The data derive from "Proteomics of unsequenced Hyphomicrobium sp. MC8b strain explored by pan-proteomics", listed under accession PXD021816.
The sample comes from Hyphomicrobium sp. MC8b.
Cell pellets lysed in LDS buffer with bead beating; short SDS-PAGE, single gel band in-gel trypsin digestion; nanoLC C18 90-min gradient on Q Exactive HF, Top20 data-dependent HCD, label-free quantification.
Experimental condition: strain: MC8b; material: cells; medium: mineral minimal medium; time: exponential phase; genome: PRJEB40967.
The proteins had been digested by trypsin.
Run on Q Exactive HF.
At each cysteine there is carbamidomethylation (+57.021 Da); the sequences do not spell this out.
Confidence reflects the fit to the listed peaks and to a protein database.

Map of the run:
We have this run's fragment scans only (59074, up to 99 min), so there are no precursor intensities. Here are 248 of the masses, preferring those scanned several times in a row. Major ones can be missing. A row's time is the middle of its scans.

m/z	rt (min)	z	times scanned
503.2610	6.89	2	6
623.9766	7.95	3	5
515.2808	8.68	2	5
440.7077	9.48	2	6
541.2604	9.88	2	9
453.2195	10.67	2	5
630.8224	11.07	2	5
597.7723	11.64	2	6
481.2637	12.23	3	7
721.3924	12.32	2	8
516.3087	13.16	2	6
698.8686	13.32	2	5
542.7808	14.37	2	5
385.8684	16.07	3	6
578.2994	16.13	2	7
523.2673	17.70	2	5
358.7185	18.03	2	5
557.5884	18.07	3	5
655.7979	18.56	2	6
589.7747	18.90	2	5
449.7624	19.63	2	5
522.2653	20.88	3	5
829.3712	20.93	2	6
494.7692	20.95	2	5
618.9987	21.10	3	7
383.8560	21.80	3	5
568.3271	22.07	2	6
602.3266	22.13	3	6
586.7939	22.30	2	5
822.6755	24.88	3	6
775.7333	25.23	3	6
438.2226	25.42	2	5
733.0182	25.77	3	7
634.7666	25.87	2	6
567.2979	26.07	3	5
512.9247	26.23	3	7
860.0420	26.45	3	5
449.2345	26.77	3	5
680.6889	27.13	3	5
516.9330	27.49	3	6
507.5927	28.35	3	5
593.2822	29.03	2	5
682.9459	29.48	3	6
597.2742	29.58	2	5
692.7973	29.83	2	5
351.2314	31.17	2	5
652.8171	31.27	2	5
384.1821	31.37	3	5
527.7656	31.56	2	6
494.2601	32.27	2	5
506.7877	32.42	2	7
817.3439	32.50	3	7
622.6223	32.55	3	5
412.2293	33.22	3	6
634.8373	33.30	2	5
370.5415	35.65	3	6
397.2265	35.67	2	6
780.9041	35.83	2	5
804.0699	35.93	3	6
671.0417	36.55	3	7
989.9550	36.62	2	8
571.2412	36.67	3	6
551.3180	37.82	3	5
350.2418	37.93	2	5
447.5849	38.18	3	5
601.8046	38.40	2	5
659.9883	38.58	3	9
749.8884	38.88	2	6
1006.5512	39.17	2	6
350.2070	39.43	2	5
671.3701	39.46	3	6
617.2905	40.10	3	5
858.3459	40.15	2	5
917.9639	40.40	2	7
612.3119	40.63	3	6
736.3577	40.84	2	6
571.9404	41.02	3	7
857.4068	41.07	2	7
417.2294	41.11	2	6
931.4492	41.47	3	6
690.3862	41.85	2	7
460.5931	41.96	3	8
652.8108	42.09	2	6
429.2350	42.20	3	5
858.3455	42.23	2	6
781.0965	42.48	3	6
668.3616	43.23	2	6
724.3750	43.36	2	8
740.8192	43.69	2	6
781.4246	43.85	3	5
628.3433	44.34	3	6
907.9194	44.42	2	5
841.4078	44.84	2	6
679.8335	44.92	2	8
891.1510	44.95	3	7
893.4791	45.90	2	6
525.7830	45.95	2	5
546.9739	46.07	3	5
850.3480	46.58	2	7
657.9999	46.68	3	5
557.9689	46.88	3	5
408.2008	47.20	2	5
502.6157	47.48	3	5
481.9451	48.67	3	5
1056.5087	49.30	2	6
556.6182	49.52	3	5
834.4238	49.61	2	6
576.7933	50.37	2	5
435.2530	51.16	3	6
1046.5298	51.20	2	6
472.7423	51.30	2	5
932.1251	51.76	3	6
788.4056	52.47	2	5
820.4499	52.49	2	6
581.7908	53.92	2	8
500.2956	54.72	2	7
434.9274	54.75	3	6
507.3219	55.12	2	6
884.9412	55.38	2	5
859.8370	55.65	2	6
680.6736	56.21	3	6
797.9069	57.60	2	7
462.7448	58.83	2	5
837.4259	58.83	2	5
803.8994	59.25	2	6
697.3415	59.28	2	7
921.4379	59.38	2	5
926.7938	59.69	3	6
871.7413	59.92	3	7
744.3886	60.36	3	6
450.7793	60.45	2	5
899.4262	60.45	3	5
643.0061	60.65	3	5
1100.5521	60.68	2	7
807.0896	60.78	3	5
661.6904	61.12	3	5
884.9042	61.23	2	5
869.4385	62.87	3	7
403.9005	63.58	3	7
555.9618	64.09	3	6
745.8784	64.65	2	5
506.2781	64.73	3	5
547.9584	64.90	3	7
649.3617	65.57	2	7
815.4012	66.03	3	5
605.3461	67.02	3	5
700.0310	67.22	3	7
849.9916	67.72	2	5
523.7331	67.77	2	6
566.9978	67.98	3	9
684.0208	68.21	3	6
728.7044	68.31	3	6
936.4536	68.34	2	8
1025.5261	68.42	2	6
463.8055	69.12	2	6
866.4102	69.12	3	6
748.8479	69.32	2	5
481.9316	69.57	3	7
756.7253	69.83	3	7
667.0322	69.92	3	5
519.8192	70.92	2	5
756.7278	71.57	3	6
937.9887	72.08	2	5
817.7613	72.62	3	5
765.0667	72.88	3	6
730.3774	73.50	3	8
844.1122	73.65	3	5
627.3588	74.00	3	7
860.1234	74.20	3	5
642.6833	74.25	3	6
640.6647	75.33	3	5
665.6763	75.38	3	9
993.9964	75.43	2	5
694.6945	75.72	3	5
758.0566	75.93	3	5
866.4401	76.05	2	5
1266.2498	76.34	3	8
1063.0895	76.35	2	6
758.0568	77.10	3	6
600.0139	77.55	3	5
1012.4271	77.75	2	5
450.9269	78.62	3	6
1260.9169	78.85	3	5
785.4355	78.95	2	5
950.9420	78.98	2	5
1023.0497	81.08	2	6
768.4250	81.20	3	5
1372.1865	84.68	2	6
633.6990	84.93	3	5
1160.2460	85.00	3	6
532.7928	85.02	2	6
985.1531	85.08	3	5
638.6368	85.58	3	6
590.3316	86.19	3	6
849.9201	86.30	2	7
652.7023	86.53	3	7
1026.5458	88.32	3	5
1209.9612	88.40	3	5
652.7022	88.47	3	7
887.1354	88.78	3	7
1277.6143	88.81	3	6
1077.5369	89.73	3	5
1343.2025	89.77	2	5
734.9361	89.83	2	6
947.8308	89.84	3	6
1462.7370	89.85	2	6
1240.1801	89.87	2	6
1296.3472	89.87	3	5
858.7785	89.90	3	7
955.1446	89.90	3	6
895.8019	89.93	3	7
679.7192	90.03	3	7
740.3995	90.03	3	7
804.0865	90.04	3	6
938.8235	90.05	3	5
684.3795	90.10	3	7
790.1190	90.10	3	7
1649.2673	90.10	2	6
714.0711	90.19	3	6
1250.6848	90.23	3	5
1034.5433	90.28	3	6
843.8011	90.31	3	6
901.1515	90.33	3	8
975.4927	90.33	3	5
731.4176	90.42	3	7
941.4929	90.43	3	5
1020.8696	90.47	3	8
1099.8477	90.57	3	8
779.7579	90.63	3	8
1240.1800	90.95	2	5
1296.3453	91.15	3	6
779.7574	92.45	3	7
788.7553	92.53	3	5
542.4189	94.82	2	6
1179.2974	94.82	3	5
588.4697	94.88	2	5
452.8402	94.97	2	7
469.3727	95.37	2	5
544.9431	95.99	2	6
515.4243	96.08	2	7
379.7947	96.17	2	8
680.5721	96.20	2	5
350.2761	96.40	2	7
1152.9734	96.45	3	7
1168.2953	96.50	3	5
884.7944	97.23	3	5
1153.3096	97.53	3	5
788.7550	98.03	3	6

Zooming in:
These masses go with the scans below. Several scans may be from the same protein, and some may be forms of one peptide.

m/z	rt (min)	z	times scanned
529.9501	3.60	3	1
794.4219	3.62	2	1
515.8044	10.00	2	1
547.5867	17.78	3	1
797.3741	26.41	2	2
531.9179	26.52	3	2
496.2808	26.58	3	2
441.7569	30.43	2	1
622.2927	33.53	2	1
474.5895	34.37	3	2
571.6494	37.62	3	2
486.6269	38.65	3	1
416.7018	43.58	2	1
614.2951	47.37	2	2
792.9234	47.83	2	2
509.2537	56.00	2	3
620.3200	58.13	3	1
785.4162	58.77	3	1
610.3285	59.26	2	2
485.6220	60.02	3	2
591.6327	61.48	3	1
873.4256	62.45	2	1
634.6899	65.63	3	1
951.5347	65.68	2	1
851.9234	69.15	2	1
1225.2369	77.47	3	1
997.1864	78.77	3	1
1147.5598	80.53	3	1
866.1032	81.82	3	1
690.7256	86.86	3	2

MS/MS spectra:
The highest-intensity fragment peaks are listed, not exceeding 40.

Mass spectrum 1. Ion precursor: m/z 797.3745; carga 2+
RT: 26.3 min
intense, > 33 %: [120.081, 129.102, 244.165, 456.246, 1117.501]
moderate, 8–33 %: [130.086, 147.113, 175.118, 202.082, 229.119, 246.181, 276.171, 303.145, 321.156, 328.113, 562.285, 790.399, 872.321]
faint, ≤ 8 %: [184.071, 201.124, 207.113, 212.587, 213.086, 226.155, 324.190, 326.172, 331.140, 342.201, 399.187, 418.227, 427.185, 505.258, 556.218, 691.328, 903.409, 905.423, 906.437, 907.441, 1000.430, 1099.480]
Matches: {"GGSFKPDDVEGSGDVK": "99%"}
From: 2-oxoglutarate dehydrogenase E1 component (SAMN04488557_3219, A0A1I7NSH7, Hyphomicrobium facile)
Ions assigned: 120.081 is imm(F), 129.102 is y1-H2O, 130.086 is y1-NH3, 147.113 is y1, 184.071 is b3-H2O, 202.082 is b3, 246.181 is y2, 328.113 is PDD internal, 331.140 is b4-H2O, 418.227 is y4, 427.185 is PDDV internal, 505.258 is y5, 562.285 is y6, 691.328 is y7, 790.399 is y8, 903.409 is b9, 905.423 is y9, 1099.480 is y11-H2O, 1117.501 is y11

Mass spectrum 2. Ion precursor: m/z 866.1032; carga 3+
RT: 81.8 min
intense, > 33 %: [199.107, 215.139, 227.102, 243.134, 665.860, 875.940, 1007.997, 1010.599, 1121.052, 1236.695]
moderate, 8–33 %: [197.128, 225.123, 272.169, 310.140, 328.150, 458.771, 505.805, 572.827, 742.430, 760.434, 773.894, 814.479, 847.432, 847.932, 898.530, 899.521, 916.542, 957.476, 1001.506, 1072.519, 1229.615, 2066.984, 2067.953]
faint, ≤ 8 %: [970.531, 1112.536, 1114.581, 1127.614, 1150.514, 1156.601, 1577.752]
Matches: {"ELLPETYGFTEGDLDRPIFIDR": "99%"}
From: a variant or close relative of 2-oxoglutarate dehydrogenase E1 component (SAMN04488557_3219, A0A1I7NSH7, Hyphomicrobium facile)
Ions assigned: 199.107 is PE-CO internal, 215.139 is a2, 225.123 is b2-H2O, 227.102 is PE internal, 243.134 is b2, 310.140 is PET-H2O internal, 328.150 is PET internal, 458.771 is y7++, 572.827 is y9++, 742.430 is y6-H2O, 760.434 is y6, 773.894 is y13++, 847.432 is y14++, 847.932 is y14++ isotope, 875.940 is y15++, 898.530 is y7-H2O, 916.542 is y7, 957.476 is y16++, 1007.997 is y17++, 1072.519 is y18++, 1112.536 is y19-NH3++, 1121.052 is y19++, 1127.614 is y9-NH3

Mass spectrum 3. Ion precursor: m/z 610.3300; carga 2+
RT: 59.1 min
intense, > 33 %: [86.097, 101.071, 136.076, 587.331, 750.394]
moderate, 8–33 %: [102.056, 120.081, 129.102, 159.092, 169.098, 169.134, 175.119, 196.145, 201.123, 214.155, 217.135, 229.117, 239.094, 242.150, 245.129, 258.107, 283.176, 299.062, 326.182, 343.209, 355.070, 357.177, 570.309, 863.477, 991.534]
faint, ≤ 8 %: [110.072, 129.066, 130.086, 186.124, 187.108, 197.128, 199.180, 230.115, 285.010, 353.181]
Matches: {"VEQLYPFPAR": "99%"}
From: a variant or close relative of 2-oxoglutarate dehydrogenase E1 component (SAMN04488557_3219, A0A1I7NSH7, Hyphomicrobium facile)
Ions assigned: 86.097 is imm(L/I), 101.071 is imm(Q), 102.056 is imm(E), 120.081 is imm(F), 136.076 is imm(Y), 169.098 is PA internal, 175.119 is y1, 201.123 is a2, 214.155 is QL-CO internal, 217.135 is PF-CO internal, 229.117 is b2, 230.115 is EQ-CO internal, 242.150 is QL internal, 245.129 is PF internal, 258.107 is EQ internal, 326.182 is y3-NH3, 343.209 is y3, 357.177 is b3, 570.309 is y5-NH3, 587.331 is y5, 750.394 is y6, 863.477 is y7, 991.534 is y8

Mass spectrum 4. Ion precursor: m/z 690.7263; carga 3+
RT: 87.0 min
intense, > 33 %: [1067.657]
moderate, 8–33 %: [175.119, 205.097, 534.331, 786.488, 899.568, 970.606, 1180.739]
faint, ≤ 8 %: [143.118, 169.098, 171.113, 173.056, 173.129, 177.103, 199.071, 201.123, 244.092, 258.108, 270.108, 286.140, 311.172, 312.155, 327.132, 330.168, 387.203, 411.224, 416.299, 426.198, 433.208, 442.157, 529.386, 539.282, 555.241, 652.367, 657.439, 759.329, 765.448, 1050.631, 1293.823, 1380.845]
Matches: {"FGLDGAESIIPALEQIIKR": "99%"}
From: 2-oxoglutarate dehydrogenase E1 component (SAMN04488557_3219, A0A1I7NSH7, Hyphomicrobium facile)
Ions assigned: 143.118 is GL-CO internal, 169.098 is PA internal, 171.113 is GL internal, 173.056 is DG internal, 173.129 is SI-CO internal, 175.119 is y1, 177.103 is a2, 201.123 is SI internal, 205.097 is b2, 244.092 is DGA internal, 258.108 is EQ internal, 286.140 is GLD internal, 312.155 is ESI-H2O internal, 330.168 is ESI internal, 411.224 is PALE internal, 416.299 is y3, 433.208 is b4, 529.386 is y4, 534.331 is y9++, 539.282 is PALEQ internal, 652.367 is PALEQI internal, 657.439 is y5, 759.329 is b8-H2O, 786.488 is y6, 899.568 is y7, 970.606 is y8, 1050.631 is y9-NH3, 1067.657 is y9, 1180.739 is y10, 1293.823 is y11, 1380.845 is y12

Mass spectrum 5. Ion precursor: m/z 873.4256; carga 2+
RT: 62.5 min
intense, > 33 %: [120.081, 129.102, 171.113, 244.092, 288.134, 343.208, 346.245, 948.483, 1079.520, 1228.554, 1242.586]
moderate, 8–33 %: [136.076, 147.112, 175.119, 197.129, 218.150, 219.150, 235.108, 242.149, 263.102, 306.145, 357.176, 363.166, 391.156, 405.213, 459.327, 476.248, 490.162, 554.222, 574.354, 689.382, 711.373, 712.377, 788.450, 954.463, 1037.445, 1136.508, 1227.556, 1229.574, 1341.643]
Matches: unassigned

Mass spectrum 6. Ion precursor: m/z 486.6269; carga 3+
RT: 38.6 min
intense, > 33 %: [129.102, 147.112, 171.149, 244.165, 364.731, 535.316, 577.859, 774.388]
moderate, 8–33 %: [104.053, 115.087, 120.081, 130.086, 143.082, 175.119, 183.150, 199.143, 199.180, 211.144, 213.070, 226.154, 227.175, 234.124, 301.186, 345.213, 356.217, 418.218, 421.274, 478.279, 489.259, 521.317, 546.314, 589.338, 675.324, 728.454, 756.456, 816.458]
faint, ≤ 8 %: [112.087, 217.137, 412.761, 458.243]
Matches: {"NFRKPLILMTPK": "99%"}
From: 2-oxoglutarate dehydrogenase E1 component (SAMN04488557_3219, A0A1I7NSH7, Hyphomicrobium facile)
Ions assigned: 104.053 is imm(M), 112.087 is imm(R-NH3), 120.081 is imm(F), 129.102 is y1-H2O, 130.086 is y1-NH3, 147.112 is y1, 226.154 is y2-H2O, 234.124 is a2, 244.165 is y2, 345.213 is y3, 418.218 is b3, 458.243 is y4-H2O, 546.314 is b4, 589.338 is y5, 728.454 is a6, 756.456 is b6

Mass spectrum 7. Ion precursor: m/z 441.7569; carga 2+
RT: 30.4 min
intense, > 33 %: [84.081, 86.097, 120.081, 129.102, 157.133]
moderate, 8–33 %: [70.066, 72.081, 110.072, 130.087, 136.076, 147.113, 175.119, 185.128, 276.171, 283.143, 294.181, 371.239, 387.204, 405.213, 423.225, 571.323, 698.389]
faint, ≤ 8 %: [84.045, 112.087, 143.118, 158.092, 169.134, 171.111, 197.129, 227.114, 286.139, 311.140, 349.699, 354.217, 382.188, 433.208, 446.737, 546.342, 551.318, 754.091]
Matches: {"AIFKEFK": "95%"}
From: 2-oxoglutarate dehydrogenase E1 component (SAMN04488557_3219, A0A1I7NSH7, Hyphomicrobium facile)
Ions assigned: 84.045 is imm(E-H2O), 84.081 is imm(K-NH3), 86.097 is imm(L/I), 120.081 is imm(F), 129.102 is y1-H2O, 130.087 is y1-NH3, 147.113 is y1, 157.133 is a2, 185.128 is b2, 276.171 is y2-H2O, 294.181 is y2, 349.699 is y5++, 405.213 is y3-H2O, 423.225 is y3, 551.318 is y4, 571.323 is b5-H2O, 698.389 is y5

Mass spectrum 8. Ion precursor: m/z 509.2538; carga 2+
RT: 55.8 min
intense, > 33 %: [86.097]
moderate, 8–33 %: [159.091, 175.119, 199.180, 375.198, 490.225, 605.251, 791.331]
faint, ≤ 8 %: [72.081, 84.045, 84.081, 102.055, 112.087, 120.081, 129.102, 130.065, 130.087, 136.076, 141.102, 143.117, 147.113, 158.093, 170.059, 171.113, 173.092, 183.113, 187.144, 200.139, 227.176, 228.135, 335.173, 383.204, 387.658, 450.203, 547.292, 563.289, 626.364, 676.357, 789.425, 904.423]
Matches: {"LLWDDAER": "99%"}
From: 2-oxoglutarate dehydrogenase E1 component (SAMN04488557_3219, A0A1I7NSH7, Hyphomicrobium facile)
Ions assigned: 84.045 is imm(E-H2O), 86.097 is imm(L/I), 102.055 is imm(E), 112.087 is imm(R-NH3), 158.093 is y1-NH3, 159.091 is imm(W), 175.119 is y1, 199.180 is a2, 227.176 is b2, 375.198 is y3, 387.658 is y6-NH3++, 490.225 is y4, 605.251 is y5, 791.331 is y6, 904.423 is y7

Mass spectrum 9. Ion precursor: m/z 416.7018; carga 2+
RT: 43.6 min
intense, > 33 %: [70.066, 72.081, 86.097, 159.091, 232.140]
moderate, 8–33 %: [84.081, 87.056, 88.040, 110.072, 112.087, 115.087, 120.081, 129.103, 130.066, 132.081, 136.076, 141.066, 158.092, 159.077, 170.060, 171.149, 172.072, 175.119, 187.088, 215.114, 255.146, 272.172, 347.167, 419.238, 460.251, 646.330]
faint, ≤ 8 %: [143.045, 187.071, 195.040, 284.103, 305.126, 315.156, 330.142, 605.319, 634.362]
Matches: {"ADWLDGR": "99%"}
From: 2-oxoglutarate dehydrogenase E1 component (SAMN04488557_3219, A0A1I7NSH7, Hyphomicrobium facile)
Ions assigned: 86.097 is imm(L/I), 88.040 is imm(D), 112.087 is imm(R-NH3), 158.092 is y1-NH3, 159.077 is a2, 159.091 is imm(W), 175.119 is y1, 187.071 is b2, 215.114 is y2-NH3, 232.140 is y2, 315.156 is y5-NH3++, 330.142 is y3-NH3, 347.167 is y3, 460.251 is y4, 646.330 is y5

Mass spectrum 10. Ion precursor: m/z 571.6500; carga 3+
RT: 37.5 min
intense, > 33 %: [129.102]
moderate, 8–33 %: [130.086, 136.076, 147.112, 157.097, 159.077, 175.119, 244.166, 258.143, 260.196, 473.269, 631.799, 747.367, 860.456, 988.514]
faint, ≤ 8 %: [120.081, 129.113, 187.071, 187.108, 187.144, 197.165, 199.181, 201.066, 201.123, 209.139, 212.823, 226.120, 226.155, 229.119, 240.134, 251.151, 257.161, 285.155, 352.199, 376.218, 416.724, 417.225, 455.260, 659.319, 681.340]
Matches: {"KIGVQFTHITDPTQK": "60%", "none of these": "40%"}
From: 2-oxoglutarate dehydrogenase E1 component (SAMN04488557_3219, A0A1I7NSH7, Hyphomicrobium facile), if the peptide is right
Ions assigned: 120.081 is imm(F), 129.102 is y1-H2O, 130.086 is y1-NH3, 147.112 is y1, 257.161 is y2-H2O, 258.143 is y2-NH3, 285.155 is GVQ internal, 352.199 is THI internal, 376.218 is y3, 455.260 is y4-H2O, 473.269 is y4

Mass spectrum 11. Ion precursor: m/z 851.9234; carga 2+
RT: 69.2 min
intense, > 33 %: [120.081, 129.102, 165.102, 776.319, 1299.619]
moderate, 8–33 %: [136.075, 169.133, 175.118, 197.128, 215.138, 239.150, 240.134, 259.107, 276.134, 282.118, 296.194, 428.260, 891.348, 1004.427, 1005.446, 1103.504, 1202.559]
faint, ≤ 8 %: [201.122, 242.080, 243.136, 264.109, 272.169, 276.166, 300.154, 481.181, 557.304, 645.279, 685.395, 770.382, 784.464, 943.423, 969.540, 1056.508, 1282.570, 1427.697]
Matches: {"FQKPVVIDMFCYR": "99%"}
From: 2-oxoglutarate dehydrogenase E1 component (SAMN04488557_3219, A0A1I7NSH7, Hyphomicrobium facile)
Ions assigned: 120.081 is imm(F), 136.075 is imm(Y), 169.133 is PV-CO internal, 175.118 is y1, 197.128 is PV internal, 259.107 is b2-NH3, 276.134 is b2, 296.194 is PVV internal, 481.181 is y3-NH3, 645.279 is y4, 776.319 is y5, 891.348 is y6, 1004.427 is y7, 1103.504 is y8, 1202.559 is y9, 1299.619 is y10, 1427.697 is y11

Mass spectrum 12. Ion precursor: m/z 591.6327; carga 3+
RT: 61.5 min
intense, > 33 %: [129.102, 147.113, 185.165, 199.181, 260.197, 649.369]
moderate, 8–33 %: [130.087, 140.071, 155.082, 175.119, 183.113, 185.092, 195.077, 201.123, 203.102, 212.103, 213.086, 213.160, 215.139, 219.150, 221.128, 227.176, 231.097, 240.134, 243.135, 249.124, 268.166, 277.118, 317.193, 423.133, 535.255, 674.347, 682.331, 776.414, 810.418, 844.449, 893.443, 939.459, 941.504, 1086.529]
Matches: {"LIETETFEKFCDLK": "99%"}
From: 2-oxoglutarate dehydrogenase E1 component (SAMN04488557_3219, A0A1I7NSH7, Hyphomicrobium facile)
Ions assigned: 129.102 is y1-H2O, 130.087 is y1-NH3, 147.113 is y1, 199.181 is a2, 227.176 is b2, 260.197 is y2, 423.133 is FCD internal, 535.255 is y4, 810.418 is y6, 939.459 is y7, 1086.529 is y8

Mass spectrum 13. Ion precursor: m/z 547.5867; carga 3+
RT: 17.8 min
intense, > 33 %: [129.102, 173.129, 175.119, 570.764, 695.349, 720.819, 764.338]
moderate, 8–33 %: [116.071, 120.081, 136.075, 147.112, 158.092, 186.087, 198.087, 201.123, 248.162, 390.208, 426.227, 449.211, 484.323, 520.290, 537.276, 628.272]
Matches: {"LSGQDCERGTFSQR": "99%"}
From: 2-oxoglutarate dehydrogenase E1 component (SAMN04488557_3219, A0A1I7NSH7, Hyphomicrobium facile)
Ions assigned: 120.081 is imm(F), 158.092 is y1-NH3, 173.129 is a2, 175.119 is y1, 186.087 is GQ internal, 201.123 is b2, 390.208 is y3, 426.227 is y7++, 537.276 is y4, 570.764 is y9++, 628.272 is y10++, 695.349 is y6, 720.819 is y12++, 764.338 is y13++

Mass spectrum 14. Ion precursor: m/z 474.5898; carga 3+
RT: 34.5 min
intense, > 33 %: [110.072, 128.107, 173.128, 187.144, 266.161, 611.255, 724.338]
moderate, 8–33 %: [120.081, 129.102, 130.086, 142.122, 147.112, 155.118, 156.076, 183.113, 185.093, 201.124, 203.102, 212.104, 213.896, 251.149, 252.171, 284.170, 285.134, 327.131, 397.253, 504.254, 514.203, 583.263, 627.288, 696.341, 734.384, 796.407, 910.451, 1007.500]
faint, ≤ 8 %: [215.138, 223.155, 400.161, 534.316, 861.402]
Matches: {"LTSIPNDFHIHK": "99%"}
From: a variant or close relative of 2-oxoglutarate dehydrogenase E1 component (SAMN04488557_3219, A0A1I7NSH7, Hyphomicrobium facile)
Ions assigned: 110.072 is imm(H), 120.081 is imm(F), 129.102 is y1-H2O, 130.086 is y1-NH3, 147.112 is y1, 173.128 is SI-CO internal, 183.113 is SI-H2O internal, 187.144 is a2, 201.124 is SI internal, 212.104 is PN internal, 215.138 is b2, 223.155 is HI-CO internal, 251.149 is HI internal, 266.161 is y2-H2O, 284.170 is y2, 285.134 is FH internal, 327.131 is PND internal, 397.253 is y3, 400.161 is DFH internal, 504.254 is y8++, 514.203 is NDFH internal, 534.316 is y4, 611.255 is PNDFH internal, 724.338 is PNDFHI internal, 796.407 is y6, 910.451 is y7, 1007.500 is y8

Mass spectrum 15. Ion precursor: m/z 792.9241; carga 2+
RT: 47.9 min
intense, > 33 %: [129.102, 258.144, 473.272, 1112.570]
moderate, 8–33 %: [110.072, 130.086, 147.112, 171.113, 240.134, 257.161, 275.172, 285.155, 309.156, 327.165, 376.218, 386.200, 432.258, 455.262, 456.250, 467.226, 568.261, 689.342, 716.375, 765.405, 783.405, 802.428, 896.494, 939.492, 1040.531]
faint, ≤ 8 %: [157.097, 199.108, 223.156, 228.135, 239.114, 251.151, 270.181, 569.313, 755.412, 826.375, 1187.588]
Matches: {"IGVQFTHITDPTQK": "99%"}
From: 2-oxoglutarate dehydrogenase E1 component (SAMN04488557_3219, A0A1I7NSH7, Hyphomicrobium facile)
Ions assigned: 110.072 is imm(H), 129.102 is y1-H2O, 130.086 is y1-NH3, 147.112 is y1, 157.097 is GV internal, 171.113 is b2, 199.108 is PT internal, 223.156 is HI-CO internal, 228.135 is VQ internal, 239.114 is TH internal, 251.151 is HI internal, 257.161 is y2-H2O, 258.144 is y2-NH3, 270.181 is b3, 275.172 is y2, 285.155 is GVQ internal, 309.156 is PTQ-H2O internal, 327.165 is PTQ internal, 376.218 is y3, 455.262 is y4-H2O, 456.250 is y4-NH3, 467.226 is HITD internal, 473.272 is y4, 689.342 is y6, 765.405 is b7-H2O, 783.405 is b7, 802.428 is y7, 896.494 is b8, 939.492 is y8, 1040.531 is y9, 1112.570 is b10, 1187.588 is y10

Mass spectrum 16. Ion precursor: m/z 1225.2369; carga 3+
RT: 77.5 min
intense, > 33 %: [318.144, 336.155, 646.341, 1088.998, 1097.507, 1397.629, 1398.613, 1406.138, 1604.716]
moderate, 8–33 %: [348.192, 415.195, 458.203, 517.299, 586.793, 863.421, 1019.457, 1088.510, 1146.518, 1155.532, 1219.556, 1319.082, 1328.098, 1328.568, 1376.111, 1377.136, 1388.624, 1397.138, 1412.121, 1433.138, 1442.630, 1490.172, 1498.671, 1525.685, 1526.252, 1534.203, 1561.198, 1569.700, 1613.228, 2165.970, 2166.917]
Matches: {"TSFLSAANAPYIEDMQAEYERNPGAVSDEWRR": "90%"}
From: 2-oxoglutarate dehydrogenase E1 component (SAMN04488557_3219, A0A1I7NSH7, Hyphomicrobium facile)
Ions assigned: 318.144 is b3-H2O, 336.155 is b3, 348.192 is SFL internal, 517.299 is y3, 586.793 is y10++, 646.341 is y4, 863.421 is b9, 1088.510 is y18-H2O++, 1088.998 is y18-NH3++, 1097.507 is y18++, 1146.518 is y19-NH3++, 1219.556 is y20++, 1397.138 is y23-H2O++, 1397.629 is y23-NH3++, 1406.138 is y23++, 1433.138 is y24-NH3++, 1490.172 is y25-NH3++, 1498.671 is y25++, 1525.685 is y26-NH3++, 1534.203 is y26++, 1561.198 is y27-NH3++, 1569.700 is y27++, 1604.716 is y28-NH3++, 1613.228 is y28++

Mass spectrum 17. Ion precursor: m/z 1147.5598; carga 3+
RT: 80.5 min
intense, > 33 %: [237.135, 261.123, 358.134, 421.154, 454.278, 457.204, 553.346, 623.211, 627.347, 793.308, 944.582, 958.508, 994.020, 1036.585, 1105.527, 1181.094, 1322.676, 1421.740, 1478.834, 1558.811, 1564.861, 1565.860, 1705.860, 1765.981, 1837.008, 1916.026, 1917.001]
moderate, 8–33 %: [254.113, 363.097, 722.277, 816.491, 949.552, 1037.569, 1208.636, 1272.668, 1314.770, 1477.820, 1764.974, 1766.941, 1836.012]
Matches: {"SSPYCSDVALMIEAPIFHVNGDSPEAVVHVAK with an M+1 precursor": "90%"}
From: 2-oxoglutarate dehydrogenase E1 component (SAMN04488557_3219, A0A1I7NSH7, Hyphomicrobium facile)
Ions assigned: 254.113 is b3-H2O, 363.097 is CSD internal, 421.154 is PYC internal, 454.278 is y4, 553.346 is y5, 623.211 is PYCSD internal, 949.552 is y9, 958.508 is y18++, 994.020 is y19++, 1036.585 is y10, 1208.636 is y12, 1272.668 is y24++, 1322.676 is y13, 1421.740 is y14, 1558.811 is y15, 1705.860 is y16, 1916.026 is y18

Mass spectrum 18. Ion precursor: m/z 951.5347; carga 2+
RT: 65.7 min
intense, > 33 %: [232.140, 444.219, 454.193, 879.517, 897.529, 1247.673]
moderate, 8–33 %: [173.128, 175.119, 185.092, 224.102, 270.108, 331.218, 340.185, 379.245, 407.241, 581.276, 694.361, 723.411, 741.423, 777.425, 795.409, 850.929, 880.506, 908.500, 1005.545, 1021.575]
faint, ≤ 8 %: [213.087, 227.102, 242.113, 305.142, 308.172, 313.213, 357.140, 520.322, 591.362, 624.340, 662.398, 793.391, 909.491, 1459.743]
Matches: {"VIGHLAADLDPLGLADRR": "45%", "VIGHLAADLDPLGIADRR": "45%"}
Mass alone cannot separate the I and L versions.
From: 2-oxoglutarate dehydrogenase E1 component (SAMN04488557_3219, A0A1I7NSH7, Hyphomicrobium facile)
Ions assigned (best match): 175.119 is y1, 308.172 is IGH internal, 331.218 is y2, 379.245 is a4, 407.241 is b4, 520.322 is b5, 591.362 is b6, 662.398 is b7, 777.425 is b8, 879.517 is y8-H2O, 880.506 is y8-NH3, 897.529 is y8, 1005.545 is b10

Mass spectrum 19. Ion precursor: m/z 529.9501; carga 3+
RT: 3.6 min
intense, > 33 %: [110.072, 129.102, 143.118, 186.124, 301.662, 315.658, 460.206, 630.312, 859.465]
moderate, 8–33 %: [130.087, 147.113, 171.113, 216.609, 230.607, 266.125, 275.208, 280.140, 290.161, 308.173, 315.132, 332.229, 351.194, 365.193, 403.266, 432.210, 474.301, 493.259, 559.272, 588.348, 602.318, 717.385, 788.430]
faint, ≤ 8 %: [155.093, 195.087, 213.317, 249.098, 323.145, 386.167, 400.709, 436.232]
Matches: {"AVHQGHVAAENAAGKK": "99%"}
From: Dihydrolipoyl dehydrogenase (SAMN04488557_0383, A0A1I7MV15, Hyphomicrobium facile)
Ions assigned: 110.072 is imm(H), 129.102 is y1-H2O, 130.087 is y1-NH3, 143.118 is a2, 147.113 is y1, 171.113 is b2, 186.124 is GK internal, 195.087 is GH internal, 266.125 is HQ internal, 275.208 is y2, 290.161 is b3-H2O, 308.173 is b3, 315.132 is AEN internal, 315.658 is b6++, 323.145 is HQG internal, 332.229 is y3, 365.193 is b7++, 386.167 is AAEN internal, 400.709 is b8++, 403.266 is y4, 436.232 is b4, 460.206 is HQGH internal, 474.301 is y5, 493.259 is b5, 588.348 is y6, 602.318 is a6, 630.312 is b6, 717.385 is y7, 788.430 is y8, 859.465 is y9

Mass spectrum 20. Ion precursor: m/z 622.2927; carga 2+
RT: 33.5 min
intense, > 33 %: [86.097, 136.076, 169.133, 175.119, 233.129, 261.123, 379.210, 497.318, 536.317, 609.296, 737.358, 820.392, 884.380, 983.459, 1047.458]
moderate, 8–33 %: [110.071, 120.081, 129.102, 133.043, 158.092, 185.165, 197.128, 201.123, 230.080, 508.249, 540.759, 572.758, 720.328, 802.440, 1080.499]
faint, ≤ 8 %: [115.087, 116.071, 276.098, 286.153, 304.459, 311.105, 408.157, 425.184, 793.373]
Matches: {"VPYM[Oxidation]QTEGFR": "99%"}
From: Peptidase M75, Imelysin (HYPDE_24038, N0B0S2, Hyphomicrobium denitrificans)
Ions assigned: 120.081 is imm(F), 136.076 is imm(Y), 158.092 is y1-NH3, 169.133 is a2, 175.119 is y1, 197.128 is b2, 379.210 is y3, 408.157 is PYM[Oxidation] internal, 508.249 is y4, 540.759 is y9-CH4SO++, 572.758 is y9++, 609.296 is y5, 720.328 is y6-NH3, 737.358 is y6, 820.392 is y7-CH4SO, 884.380 is y7, 983.459 is y8-CH4SO, 1047.458 is y8

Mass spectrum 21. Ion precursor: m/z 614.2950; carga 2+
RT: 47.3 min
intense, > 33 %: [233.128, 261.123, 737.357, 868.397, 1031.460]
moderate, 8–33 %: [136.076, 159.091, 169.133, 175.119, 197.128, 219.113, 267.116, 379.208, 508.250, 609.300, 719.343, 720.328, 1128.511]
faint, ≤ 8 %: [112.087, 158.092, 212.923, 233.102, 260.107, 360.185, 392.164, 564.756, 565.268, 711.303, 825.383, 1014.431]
Compared with scan 20, this peptide measures about 16.00 Da lighter. The peaks in common include scan 20's b2, y1, y3, y4, y5 and y6. Moved by the same mass, divided by the ion's charge: that scan's y7 to 868.397, y8 to 1031.460, y9++ to 564.756.
Matches: {"VPYMQTEGFR": "99%"}
From: Peptidase M75, Imelysin (HYPDE_24038, N0B0S2, Hyphomicrobium denitrificans)
Ions assigned: 112.087 is imm(R-NH3), 136.076 is imm(Y), 158.092 is y1-NH3, 169.133 is a2, 175.119 is y1, 197.128 is b2, 233.128 is PY-CO internal, 260.107 is MQ internal, 261.123 is PY internal, 379.208 is y3, 392.164 is PYM internal, 508.250 is y4, 564.756 is y9++, 609.300 is y5, 719.343 is y6-H2O, 737.357 is y6, 868.397 is y7, 1014.431 is y8-NH3, 1031.460 is y8, 1128.511 is y9

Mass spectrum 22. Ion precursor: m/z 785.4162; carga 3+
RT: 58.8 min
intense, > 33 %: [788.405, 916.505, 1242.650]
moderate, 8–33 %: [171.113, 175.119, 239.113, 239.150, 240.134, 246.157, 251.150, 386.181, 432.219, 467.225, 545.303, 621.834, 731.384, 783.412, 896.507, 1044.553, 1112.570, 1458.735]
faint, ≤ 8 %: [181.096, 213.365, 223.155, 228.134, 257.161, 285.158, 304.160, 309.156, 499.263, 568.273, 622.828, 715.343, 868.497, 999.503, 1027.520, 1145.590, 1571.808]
Compared with scan 15, this peptide measures about 769.39 Da heavier. Shared peaks include scan 15's b2, b7, b8 and b10. Shifted by that mass: scan 15's y1 to 916.505 (y7 here), y2 to 1044.553 (y8 here), y3 to 1145.590 (y9 here), y4 to 1242.650 (y10 here), y6 to 1458.735 (y12 here).
Matches: {"IGVQFTHITDPTQKGWIQER": "99%"}
From: 2-oxoglutarate dehydrogenase E1 component (SAMN04488557_3219, A0A1I7NSH7, Hyphomicrobium facile)
Ions assigned: 171.113 is b2, 175.119 is y1, 223.155 is HI-CO internal, 228.134 is VQ internal, 239.113 is TH internal, 251.150 is HI internal, 257.161 is QK internal, 285.158 is GVQ internal, 304.160 is y2, 386.181 is FTH internal, 432.219 is y3, 467.225 is HITD internal, 499.263 is FTHI internal, 545.303 is b5, 621.834 is y10++, 731.384 is y5, 783.412 is b7, 788.405 is y6, 868.497 is a8, 896.507 is b8, 916.505 is y7, 1027.520 is y8-NH3, 1044.553 is y8, 1112.570 is b10, 1145.590 is y9, 1242.650 is y10, 1458.735 is y12, 1571.808 is y13

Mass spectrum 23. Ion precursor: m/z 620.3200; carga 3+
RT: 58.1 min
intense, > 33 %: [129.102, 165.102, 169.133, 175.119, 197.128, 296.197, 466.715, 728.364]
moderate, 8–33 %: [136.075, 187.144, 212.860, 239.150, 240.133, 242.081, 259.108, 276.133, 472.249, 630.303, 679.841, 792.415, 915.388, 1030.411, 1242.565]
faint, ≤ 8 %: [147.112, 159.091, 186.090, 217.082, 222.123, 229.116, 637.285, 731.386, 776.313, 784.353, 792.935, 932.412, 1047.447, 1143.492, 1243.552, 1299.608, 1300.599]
Compared with scan 11, the neutral mass is about 156.11 Da heavier. Recurring here: that scan's b2 and y1. Shifted by that mass: that scan's y5 to 932.412 (y6 here), y6 to 1047.447 (y7 here).
Matches: {"FQKPVVIDMFCYRR": "99%"}
From: 2-oxoglutarate dehydrogenase E1 component (SAMN04488557_3219, A0A1I7NSH7, Hyphomicrobium facile)
Ions assigned: 136.075 is imm(Y), 169.133 is PV-CO internal, 175.119 is y1, 197.128 is PV internal, 229.116 is ID internal, 259.108 is b2-NH3, 276.133 is b2, 296.197 is PVV internal, 466.715 is y6++, 630.303 is y9++, 637.285 is y4-NH3, 679.841 is y10++, 728.364 is y11++, 784.353 is y5-NH3, 792.415 is y12++, 915.388 is y6-NH3, 932.412 is y6, 1047.447 is y7, 1242.565 is y9-NH3

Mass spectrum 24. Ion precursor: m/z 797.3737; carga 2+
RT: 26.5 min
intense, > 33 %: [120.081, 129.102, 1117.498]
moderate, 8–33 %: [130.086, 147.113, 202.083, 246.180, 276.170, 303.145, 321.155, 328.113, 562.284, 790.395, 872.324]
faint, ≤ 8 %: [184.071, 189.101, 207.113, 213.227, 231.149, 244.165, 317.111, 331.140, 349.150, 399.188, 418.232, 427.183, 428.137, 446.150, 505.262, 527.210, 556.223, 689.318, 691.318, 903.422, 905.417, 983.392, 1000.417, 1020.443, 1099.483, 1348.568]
The same precursor as scan 1 and at about the same time. Recurring here: scan 1's y2, y4, y5, y6, y7, y8, y9 and y11.
Matches: {"GGSFKPDDVEGSGDVK": "99%"}
From: 2-oxoglutarate dehydrogenase E1 component (SAMN04488557_3219, A0A1I7NSH7, Hyphomicrobium facile)
Ions assigned: 120.081 is imm(F), 129.102 is y1-H2O, 130.086 is y1-NH3, 147.113 is y1, 184.071 is b3-H2O, 202.083 is b3, 246.180 is y2, 276.170 is FK internal, 317.111 is GSGD internal, 321.155 is a4, 328.113 is PDD internal, 331.140 is b4-H2O, 349.150 is b4, 418.232 is y4, 427.183 is PDDV internal, 505.262 is y5, 556.223 is PDDVE internal, 562.284 is y6, 689.318 is b7, 691.318 is y7, 790.395 is y8, 903.422 is b9, 905.417 is y9, 1020.443 is y10, 1099.483 is y11-H2O, 1117.498 is y11, 1348.568 is b14

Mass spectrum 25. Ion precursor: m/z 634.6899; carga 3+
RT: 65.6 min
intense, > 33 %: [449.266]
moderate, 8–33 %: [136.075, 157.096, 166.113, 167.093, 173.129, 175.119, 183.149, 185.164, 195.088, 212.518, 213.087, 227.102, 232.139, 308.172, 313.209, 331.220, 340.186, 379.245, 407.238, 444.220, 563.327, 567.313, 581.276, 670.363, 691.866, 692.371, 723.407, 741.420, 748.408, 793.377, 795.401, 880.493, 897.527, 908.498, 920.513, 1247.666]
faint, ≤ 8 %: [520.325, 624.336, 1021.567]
Matches: {"VIGHLAADLDPLGLADRR": "45%", "VIGHLAADLDPLGIADRR": "45%"}
Mass alone cannot separate the I and L versions.
From: 2-oxoglutarate dehydrogenase E1 component (SAMN04488557_3219, A0A1I7NSH7, Hyphomicrobium facile)
Ions assigned (best match): 166.113 is y2++, 167.093 is GH-CO internal, 175.119 is y1, 185.164 is a2, 195.088 is GH internal, 213.087 is DP internal, 308.172 is IGH internal, 313.209 is y2-H2O, 331.220 is y2, 379.245 is a4, 407.238 is b4, 449.266 is y8++, 520.325 is b5, 563.327 is y10++, 567.313 is PLGLAD internal, 670.363 is y6-NH3, 691.866 is y13++, 692.371 is y13++ isotope, 748.408 is y14++, 880.493 is y8-NH3, 897.527 is y8

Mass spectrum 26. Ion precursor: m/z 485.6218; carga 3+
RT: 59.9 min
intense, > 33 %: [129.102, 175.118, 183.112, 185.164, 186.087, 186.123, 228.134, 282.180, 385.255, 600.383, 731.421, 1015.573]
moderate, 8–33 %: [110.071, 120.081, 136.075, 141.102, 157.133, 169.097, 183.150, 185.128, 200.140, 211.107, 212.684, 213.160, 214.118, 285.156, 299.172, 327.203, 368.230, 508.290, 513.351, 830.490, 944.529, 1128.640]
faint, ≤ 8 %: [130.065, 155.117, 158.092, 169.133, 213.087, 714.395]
Matches: {"LNVLANVMSKPLR": "99%"}
From: 2-oxoglutarate dehydrogenase E1 component (SAMN04488557_3219, A0A1I7NSH7, Hyphomicrobium facile)
Ions assigned: 157.133 is LA-CO internal, 158.092 is y1-NH3, 175.118 is y1, 185.128 is LA internal, 185.164 is VL-CO internal, 186.087 is AN internal, 186.123 is NV-CO internal, 200.140 is a2, 211.107 is b2-NH3, 213.160 is VL internal, 214.118 is NV internal, 228.134 is b2, 285.156 is ANV internal, 299.172 is LAN internal, 327.203 is b3, 368.230 is y3-NH3, 385.255 is y3, 508.290 is y9++, 513.351 is y4, 600.383 is y5, 714.395 is y6-NH3, 731.421 is y6, 830.490 is y7, 944.529 is y8, 1015.573 is y9, 1128.640 is y10

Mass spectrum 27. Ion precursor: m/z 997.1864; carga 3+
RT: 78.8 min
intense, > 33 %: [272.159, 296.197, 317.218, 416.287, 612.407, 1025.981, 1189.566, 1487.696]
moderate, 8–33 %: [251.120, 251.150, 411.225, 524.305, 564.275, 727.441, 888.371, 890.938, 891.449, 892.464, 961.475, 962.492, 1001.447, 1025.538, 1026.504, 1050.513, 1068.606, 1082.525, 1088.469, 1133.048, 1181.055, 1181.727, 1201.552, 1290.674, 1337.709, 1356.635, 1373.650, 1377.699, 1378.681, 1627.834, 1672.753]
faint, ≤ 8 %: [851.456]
Matches: {"MFDGNSVHLSLTANPSHLEIVDPVVLGK": "99%"}
From: a variant or close relative of 2-oxoglutarate dehydrogenase E1 component (SAMN04488557_3219, A0A1I7NSH7, Hyphomicrobium facile)
Ions assigned: 251.120 is a2, 251.150 is HL internal, 296.197 is PVV internal, 317.218 is y3, 411.225 is VDPV internal, 416.287 is y4, 564.275 is PSHLE internal, 612.407 is y6, 727.441 is y7, 888.371 is b8, 961.475 is b18++, 1001.447 is b9, 1025.981 is b19++, 1082.525 is b20++, 1088.469 is b10, 1181.055 is b22-NH3++, 1181.727 is y11, 1189.566 is b22++, 1201.552 is b11, 1356.635 is b13-NH3, 1373.650 is b13, 1487.696 is b14

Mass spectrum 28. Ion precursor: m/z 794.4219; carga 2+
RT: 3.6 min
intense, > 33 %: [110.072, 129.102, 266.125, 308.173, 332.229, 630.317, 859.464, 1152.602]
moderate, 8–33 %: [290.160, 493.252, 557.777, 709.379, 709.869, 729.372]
The same neutral mass as scan 19, in a different charge state and at about the same time. Recurring here: that scan's b3, b5, b6, y3 and y9.
Matches: {"AVHQGHVAAENAAGKK": "99%"}
From: Dihydrolipoyl dehydrogenase (SAMN04488557_0383, A0A1I7MV15, Hyphomicrobium facile)
Ions assigned: 110.072 is imm(H), 129.102 is y1-H2O, 266.125 is HQ internal, 290.160 is b3-H2O, 308.173 is b3, 332.229 is y3, 493.252 is b5, 557.777 is b11++, 630.317 is b6, 709.379 is y14++, 729.372 is b7, 859.464 is y9, 1152.602 is y12

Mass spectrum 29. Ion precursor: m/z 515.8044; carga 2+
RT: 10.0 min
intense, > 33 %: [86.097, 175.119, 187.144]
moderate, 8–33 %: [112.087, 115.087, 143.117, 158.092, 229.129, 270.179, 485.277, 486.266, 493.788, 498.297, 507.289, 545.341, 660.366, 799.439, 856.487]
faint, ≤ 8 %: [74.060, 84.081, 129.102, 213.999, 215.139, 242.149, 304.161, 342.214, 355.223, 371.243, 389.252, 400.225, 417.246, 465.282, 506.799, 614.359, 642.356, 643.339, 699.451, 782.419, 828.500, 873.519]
Matches: {"TIRDKIER": "99%"}
From: 2-oxoglutarate dehydrogenase E1 component (SAMN04488557_3219, A0A1I7NSH7, Hyphomicrobium facile)
Ions assigned: 74.060 is a1, 84.081 is imm(K-NH3), 86.097 is imm(L/I), 112.087 is imm(R-NH3), 158.092 is y1-NH3, 175.119 is y1, 187.144 is a2, 215.139 is b2, 304.161 is y2, 355.223 is b6-H2O++, 371.243 is b3, 417.246 is y3, 465.282 is y7++, 486.266 is b4, 506.799 is precursor-H2O++, 507.289 is precursor-NH3++, 545.341 is y4, 614.359 is b5, 642.356 is y5-H2O, 643.339 is y5-NH3, 660.366 is y5, 799.439 is y6-NH3, 856.487 is b7

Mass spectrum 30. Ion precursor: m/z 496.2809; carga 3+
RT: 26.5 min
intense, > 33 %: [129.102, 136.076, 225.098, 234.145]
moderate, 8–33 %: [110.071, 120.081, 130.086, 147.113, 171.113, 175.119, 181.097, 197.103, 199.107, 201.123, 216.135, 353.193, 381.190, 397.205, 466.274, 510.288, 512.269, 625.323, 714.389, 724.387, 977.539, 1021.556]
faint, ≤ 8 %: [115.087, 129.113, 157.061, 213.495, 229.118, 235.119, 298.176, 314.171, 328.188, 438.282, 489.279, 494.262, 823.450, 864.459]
Matches: {"IKSHPTVVDIYSK": "99%"}
From: 2-oxoglutarate dehydrogenase E1 component (SAMN04488557_3219, A0A1I7NSH7, Hyphomicrobium facile)
Ions assigned: 110.071 is imm(H), 129.102 is y1-H2O, 130.086 is y1-NH3, 136.076 is imm(Y), 147.113 is y1, 197.103 is SH-CO internal, 199.107 is y3++, 201.123 is TV internal, 216.135 is y2-H2O, 225.098 is SH internal, 229.118 is DI internal, 234.145 is y2, 235.119 is HP internal, 298.176 is PTV internal, 314.171 is VVD internal, 328.188 is VDI internal, 353.193 is KSH internal, 397.205 is y3, 438.282 is a4, 466.274 is b4, 489.279 is b9++, 510.288 is y4, 512.269 is PTVVD internal, 625.323 is y5, 724.387 is y6, 823.450 is y7, 977.539 is b9, 1021.556 is y9

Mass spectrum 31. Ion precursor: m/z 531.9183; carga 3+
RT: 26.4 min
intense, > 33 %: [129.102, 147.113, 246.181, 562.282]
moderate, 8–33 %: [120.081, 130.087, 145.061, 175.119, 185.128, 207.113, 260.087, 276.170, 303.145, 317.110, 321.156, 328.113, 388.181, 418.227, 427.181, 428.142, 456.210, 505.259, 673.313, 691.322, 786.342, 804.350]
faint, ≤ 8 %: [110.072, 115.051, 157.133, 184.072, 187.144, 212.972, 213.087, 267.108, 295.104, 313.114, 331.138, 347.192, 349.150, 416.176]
Same neutral mass as scan 24, at another charge and at about the same time. Recurring here: scan 24's b4, y1, y2, y4, y5, y6 and y7.
Matches: {"GGSFKPDDVEGSGDVK": "99%"}
From: 2-oxoglutarate dehydrogenase E1 component (SAMN04488557_3219, A0A1I7NSH7, Hyphomicrobium facile)
Ions assigned: 115.051 is b2, 120.081 is imm(F), 129.102 is y1-H2O, 130.087 is y1-NH3, 145.061 is GS internal, 147.113 is y1, 184.072 is b3-H2O, 213.087 is PD internal, 246.181 is y2, 260.087 is SGD internal, 276.170 is FK internal, 317.110 is GSGD internal, 321.156 is a4, 328.113 is PDD internal, 331.138 is b4-H2O, 349.150 is b4, 418.227 is y4, 427.181 is PDDV internal, 456.210 is KPDD internal, 505.259 is y5, 562.282 is y6, 673.313 is y7-H2O, 691.322 is y7, 786.342 is b8-H2O, 804.350 is b8

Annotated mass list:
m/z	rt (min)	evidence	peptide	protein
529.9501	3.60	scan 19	AVHQGHVAAENAAGKK	Dihydrolipoyl dehydrogenase (A0A1I7MV15)
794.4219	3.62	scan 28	AVHQGHVAAENAAGKK	Dihydrolipoyl dehydrogenase (A0A1I7MV15)
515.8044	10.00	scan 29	TIRDKIER	2-oxoglutarate dehydrogenase E1 component (A0A1I7NSH7)
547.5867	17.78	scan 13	LSGQDCERGTFSQR	2-oxoglutarate dehydrogenase E1 component (A0A1I7NSH7)
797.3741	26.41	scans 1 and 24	GGSFKPDDVEGSGDVK	2-oxoglutarate dehydrogenase E1 component (A0A1I7NSH7)
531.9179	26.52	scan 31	GGSFKPDDVEGSGDVK	2-oxoglutarate dehydrogenase E1 component (A0A1I7NSH7)
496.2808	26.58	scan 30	IKSHPTVVDIYSK	2-oxoglutarate dehydrogenase E1 component (A0A1I7NSH7)
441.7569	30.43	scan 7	AIFKEFK	2-oxoglutarate dehydrogenase E1 component (A0A1I7NSH7)
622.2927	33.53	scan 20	VPYM[Oxidation]QTEGFR	Peptidase M75, Imelysin (N0B0S2)
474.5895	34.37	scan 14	LTSIPNDFHIHK	a variant or close relative of 2-oxoglutarate dehydrogenase E1 component (A0A1I7NSH7)
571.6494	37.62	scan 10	KIGVQFTHITDPTQK (uncertain)	2-oxoglutarate dehydrogenase E1 component (A0A1I7NSH7), if the peptide is right
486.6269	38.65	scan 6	NFRKPLILMTPK	2-oxoglutarate dehydrogenase E1 component (A0A1I7NSH7)
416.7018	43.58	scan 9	ADWLDGR	2-oxoglutarate dehydrogenase E1 component (A0A1I7NSH7)
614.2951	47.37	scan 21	VPYMQTEGFR	Peptidase M75, Imelysin (N0B0S2)
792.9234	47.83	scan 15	IGVQFTHITDPTQK	2-oxoglutarate dehydrogenase E1 component (A0A1I7NSH7)
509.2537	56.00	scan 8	LLWDDAER	2-oxoglutarate dehydrogenase E1 component (A0A1I7NSH7)
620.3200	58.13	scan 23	FQKPVVIDMFCYRR	2-oxoglutarate dehydrogenase E1 component (A0A1I7NSH7)
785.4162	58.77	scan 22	IGVQFTHITDPTQKGWIQER	2-oxoglutarate dehydrogenase E1 component (A0A1I7NSH7)
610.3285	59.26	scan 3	VEQLYPFPAR	a variant or close relative of 2-oxoglutarate dehydrogenase E1 component (A0A1I7NSH7)
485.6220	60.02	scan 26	LNVLANVMSKPLR	2-oxoglutarate dehydrogenase E1 component (A0A1I7NSH7)
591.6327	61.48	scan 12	LIETETFEKFCDLK	2-oxoglutarate dehydrogenase E1 component (A0A1I7NSH7)
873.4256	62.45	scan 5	unknown	-
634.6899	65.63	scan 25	VIGHLAADLDPLGLADRR (I or L uncertain)	2-oxoglutarate dehydrogenase E1 component (A0A1I7NSH7)
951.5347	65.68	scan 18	VIGHLAADLDPLGLADRR (I or L uncertain)	2-oxoglutarate dehydrogenase E1 component (A0A1I7NSH7)
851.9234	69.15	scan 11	FQKPVVIDMFCYR	2-oxoglutarate dehydrogenase E1 component (A0A1I7NSH7)
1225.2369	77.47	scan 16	TSFLSAANAPYIEDMQAEYERNPGAVSDEWRR	2-oxoglutarate dehydrogenase E1 component (A0A1I7NSH7)
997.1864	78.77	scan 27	MFDGNSVHLSLTANPSHLEIVDPVVLGK	a variant or close relative of 2-oxoglutarate dehydrogenase E1 component (A0A1I7NSH7)
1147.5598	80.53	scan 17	SSPYCSDVALMIEAPIFHVNGDSPEAVVHVAK with an M+1 precursor	2-oxoglutarate dehydrogenase E1 component (A0A1I7NSH7)
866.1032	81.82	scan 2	ELLPETYGFTEGDLDRPIFIDR	a variant or close relative of 2-oxoglutarate dehydrogenase E1 component (A0A1I7NSH7)
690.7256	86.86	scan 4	FGLDGAESIIPALEQIIKR	2-oxoglutarate dehydrogenase E1 component (A0A1I7NSH7)

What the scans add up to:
- Scans 1, 2, 3, 4, 6, 7, 8, 9, 11, 12, 13, 14, 15, 16, 17, 18, 22, 23, 24, 25, 26, 27, 29, 30 and 31: 22 peptides of 2-oxoglutarate dehydrogenase E1 component (SAMN04488557_3219, A0A1I7NSH7, Hyphomicrobium facile) or of its close relatives. Scan 10 may belong here too.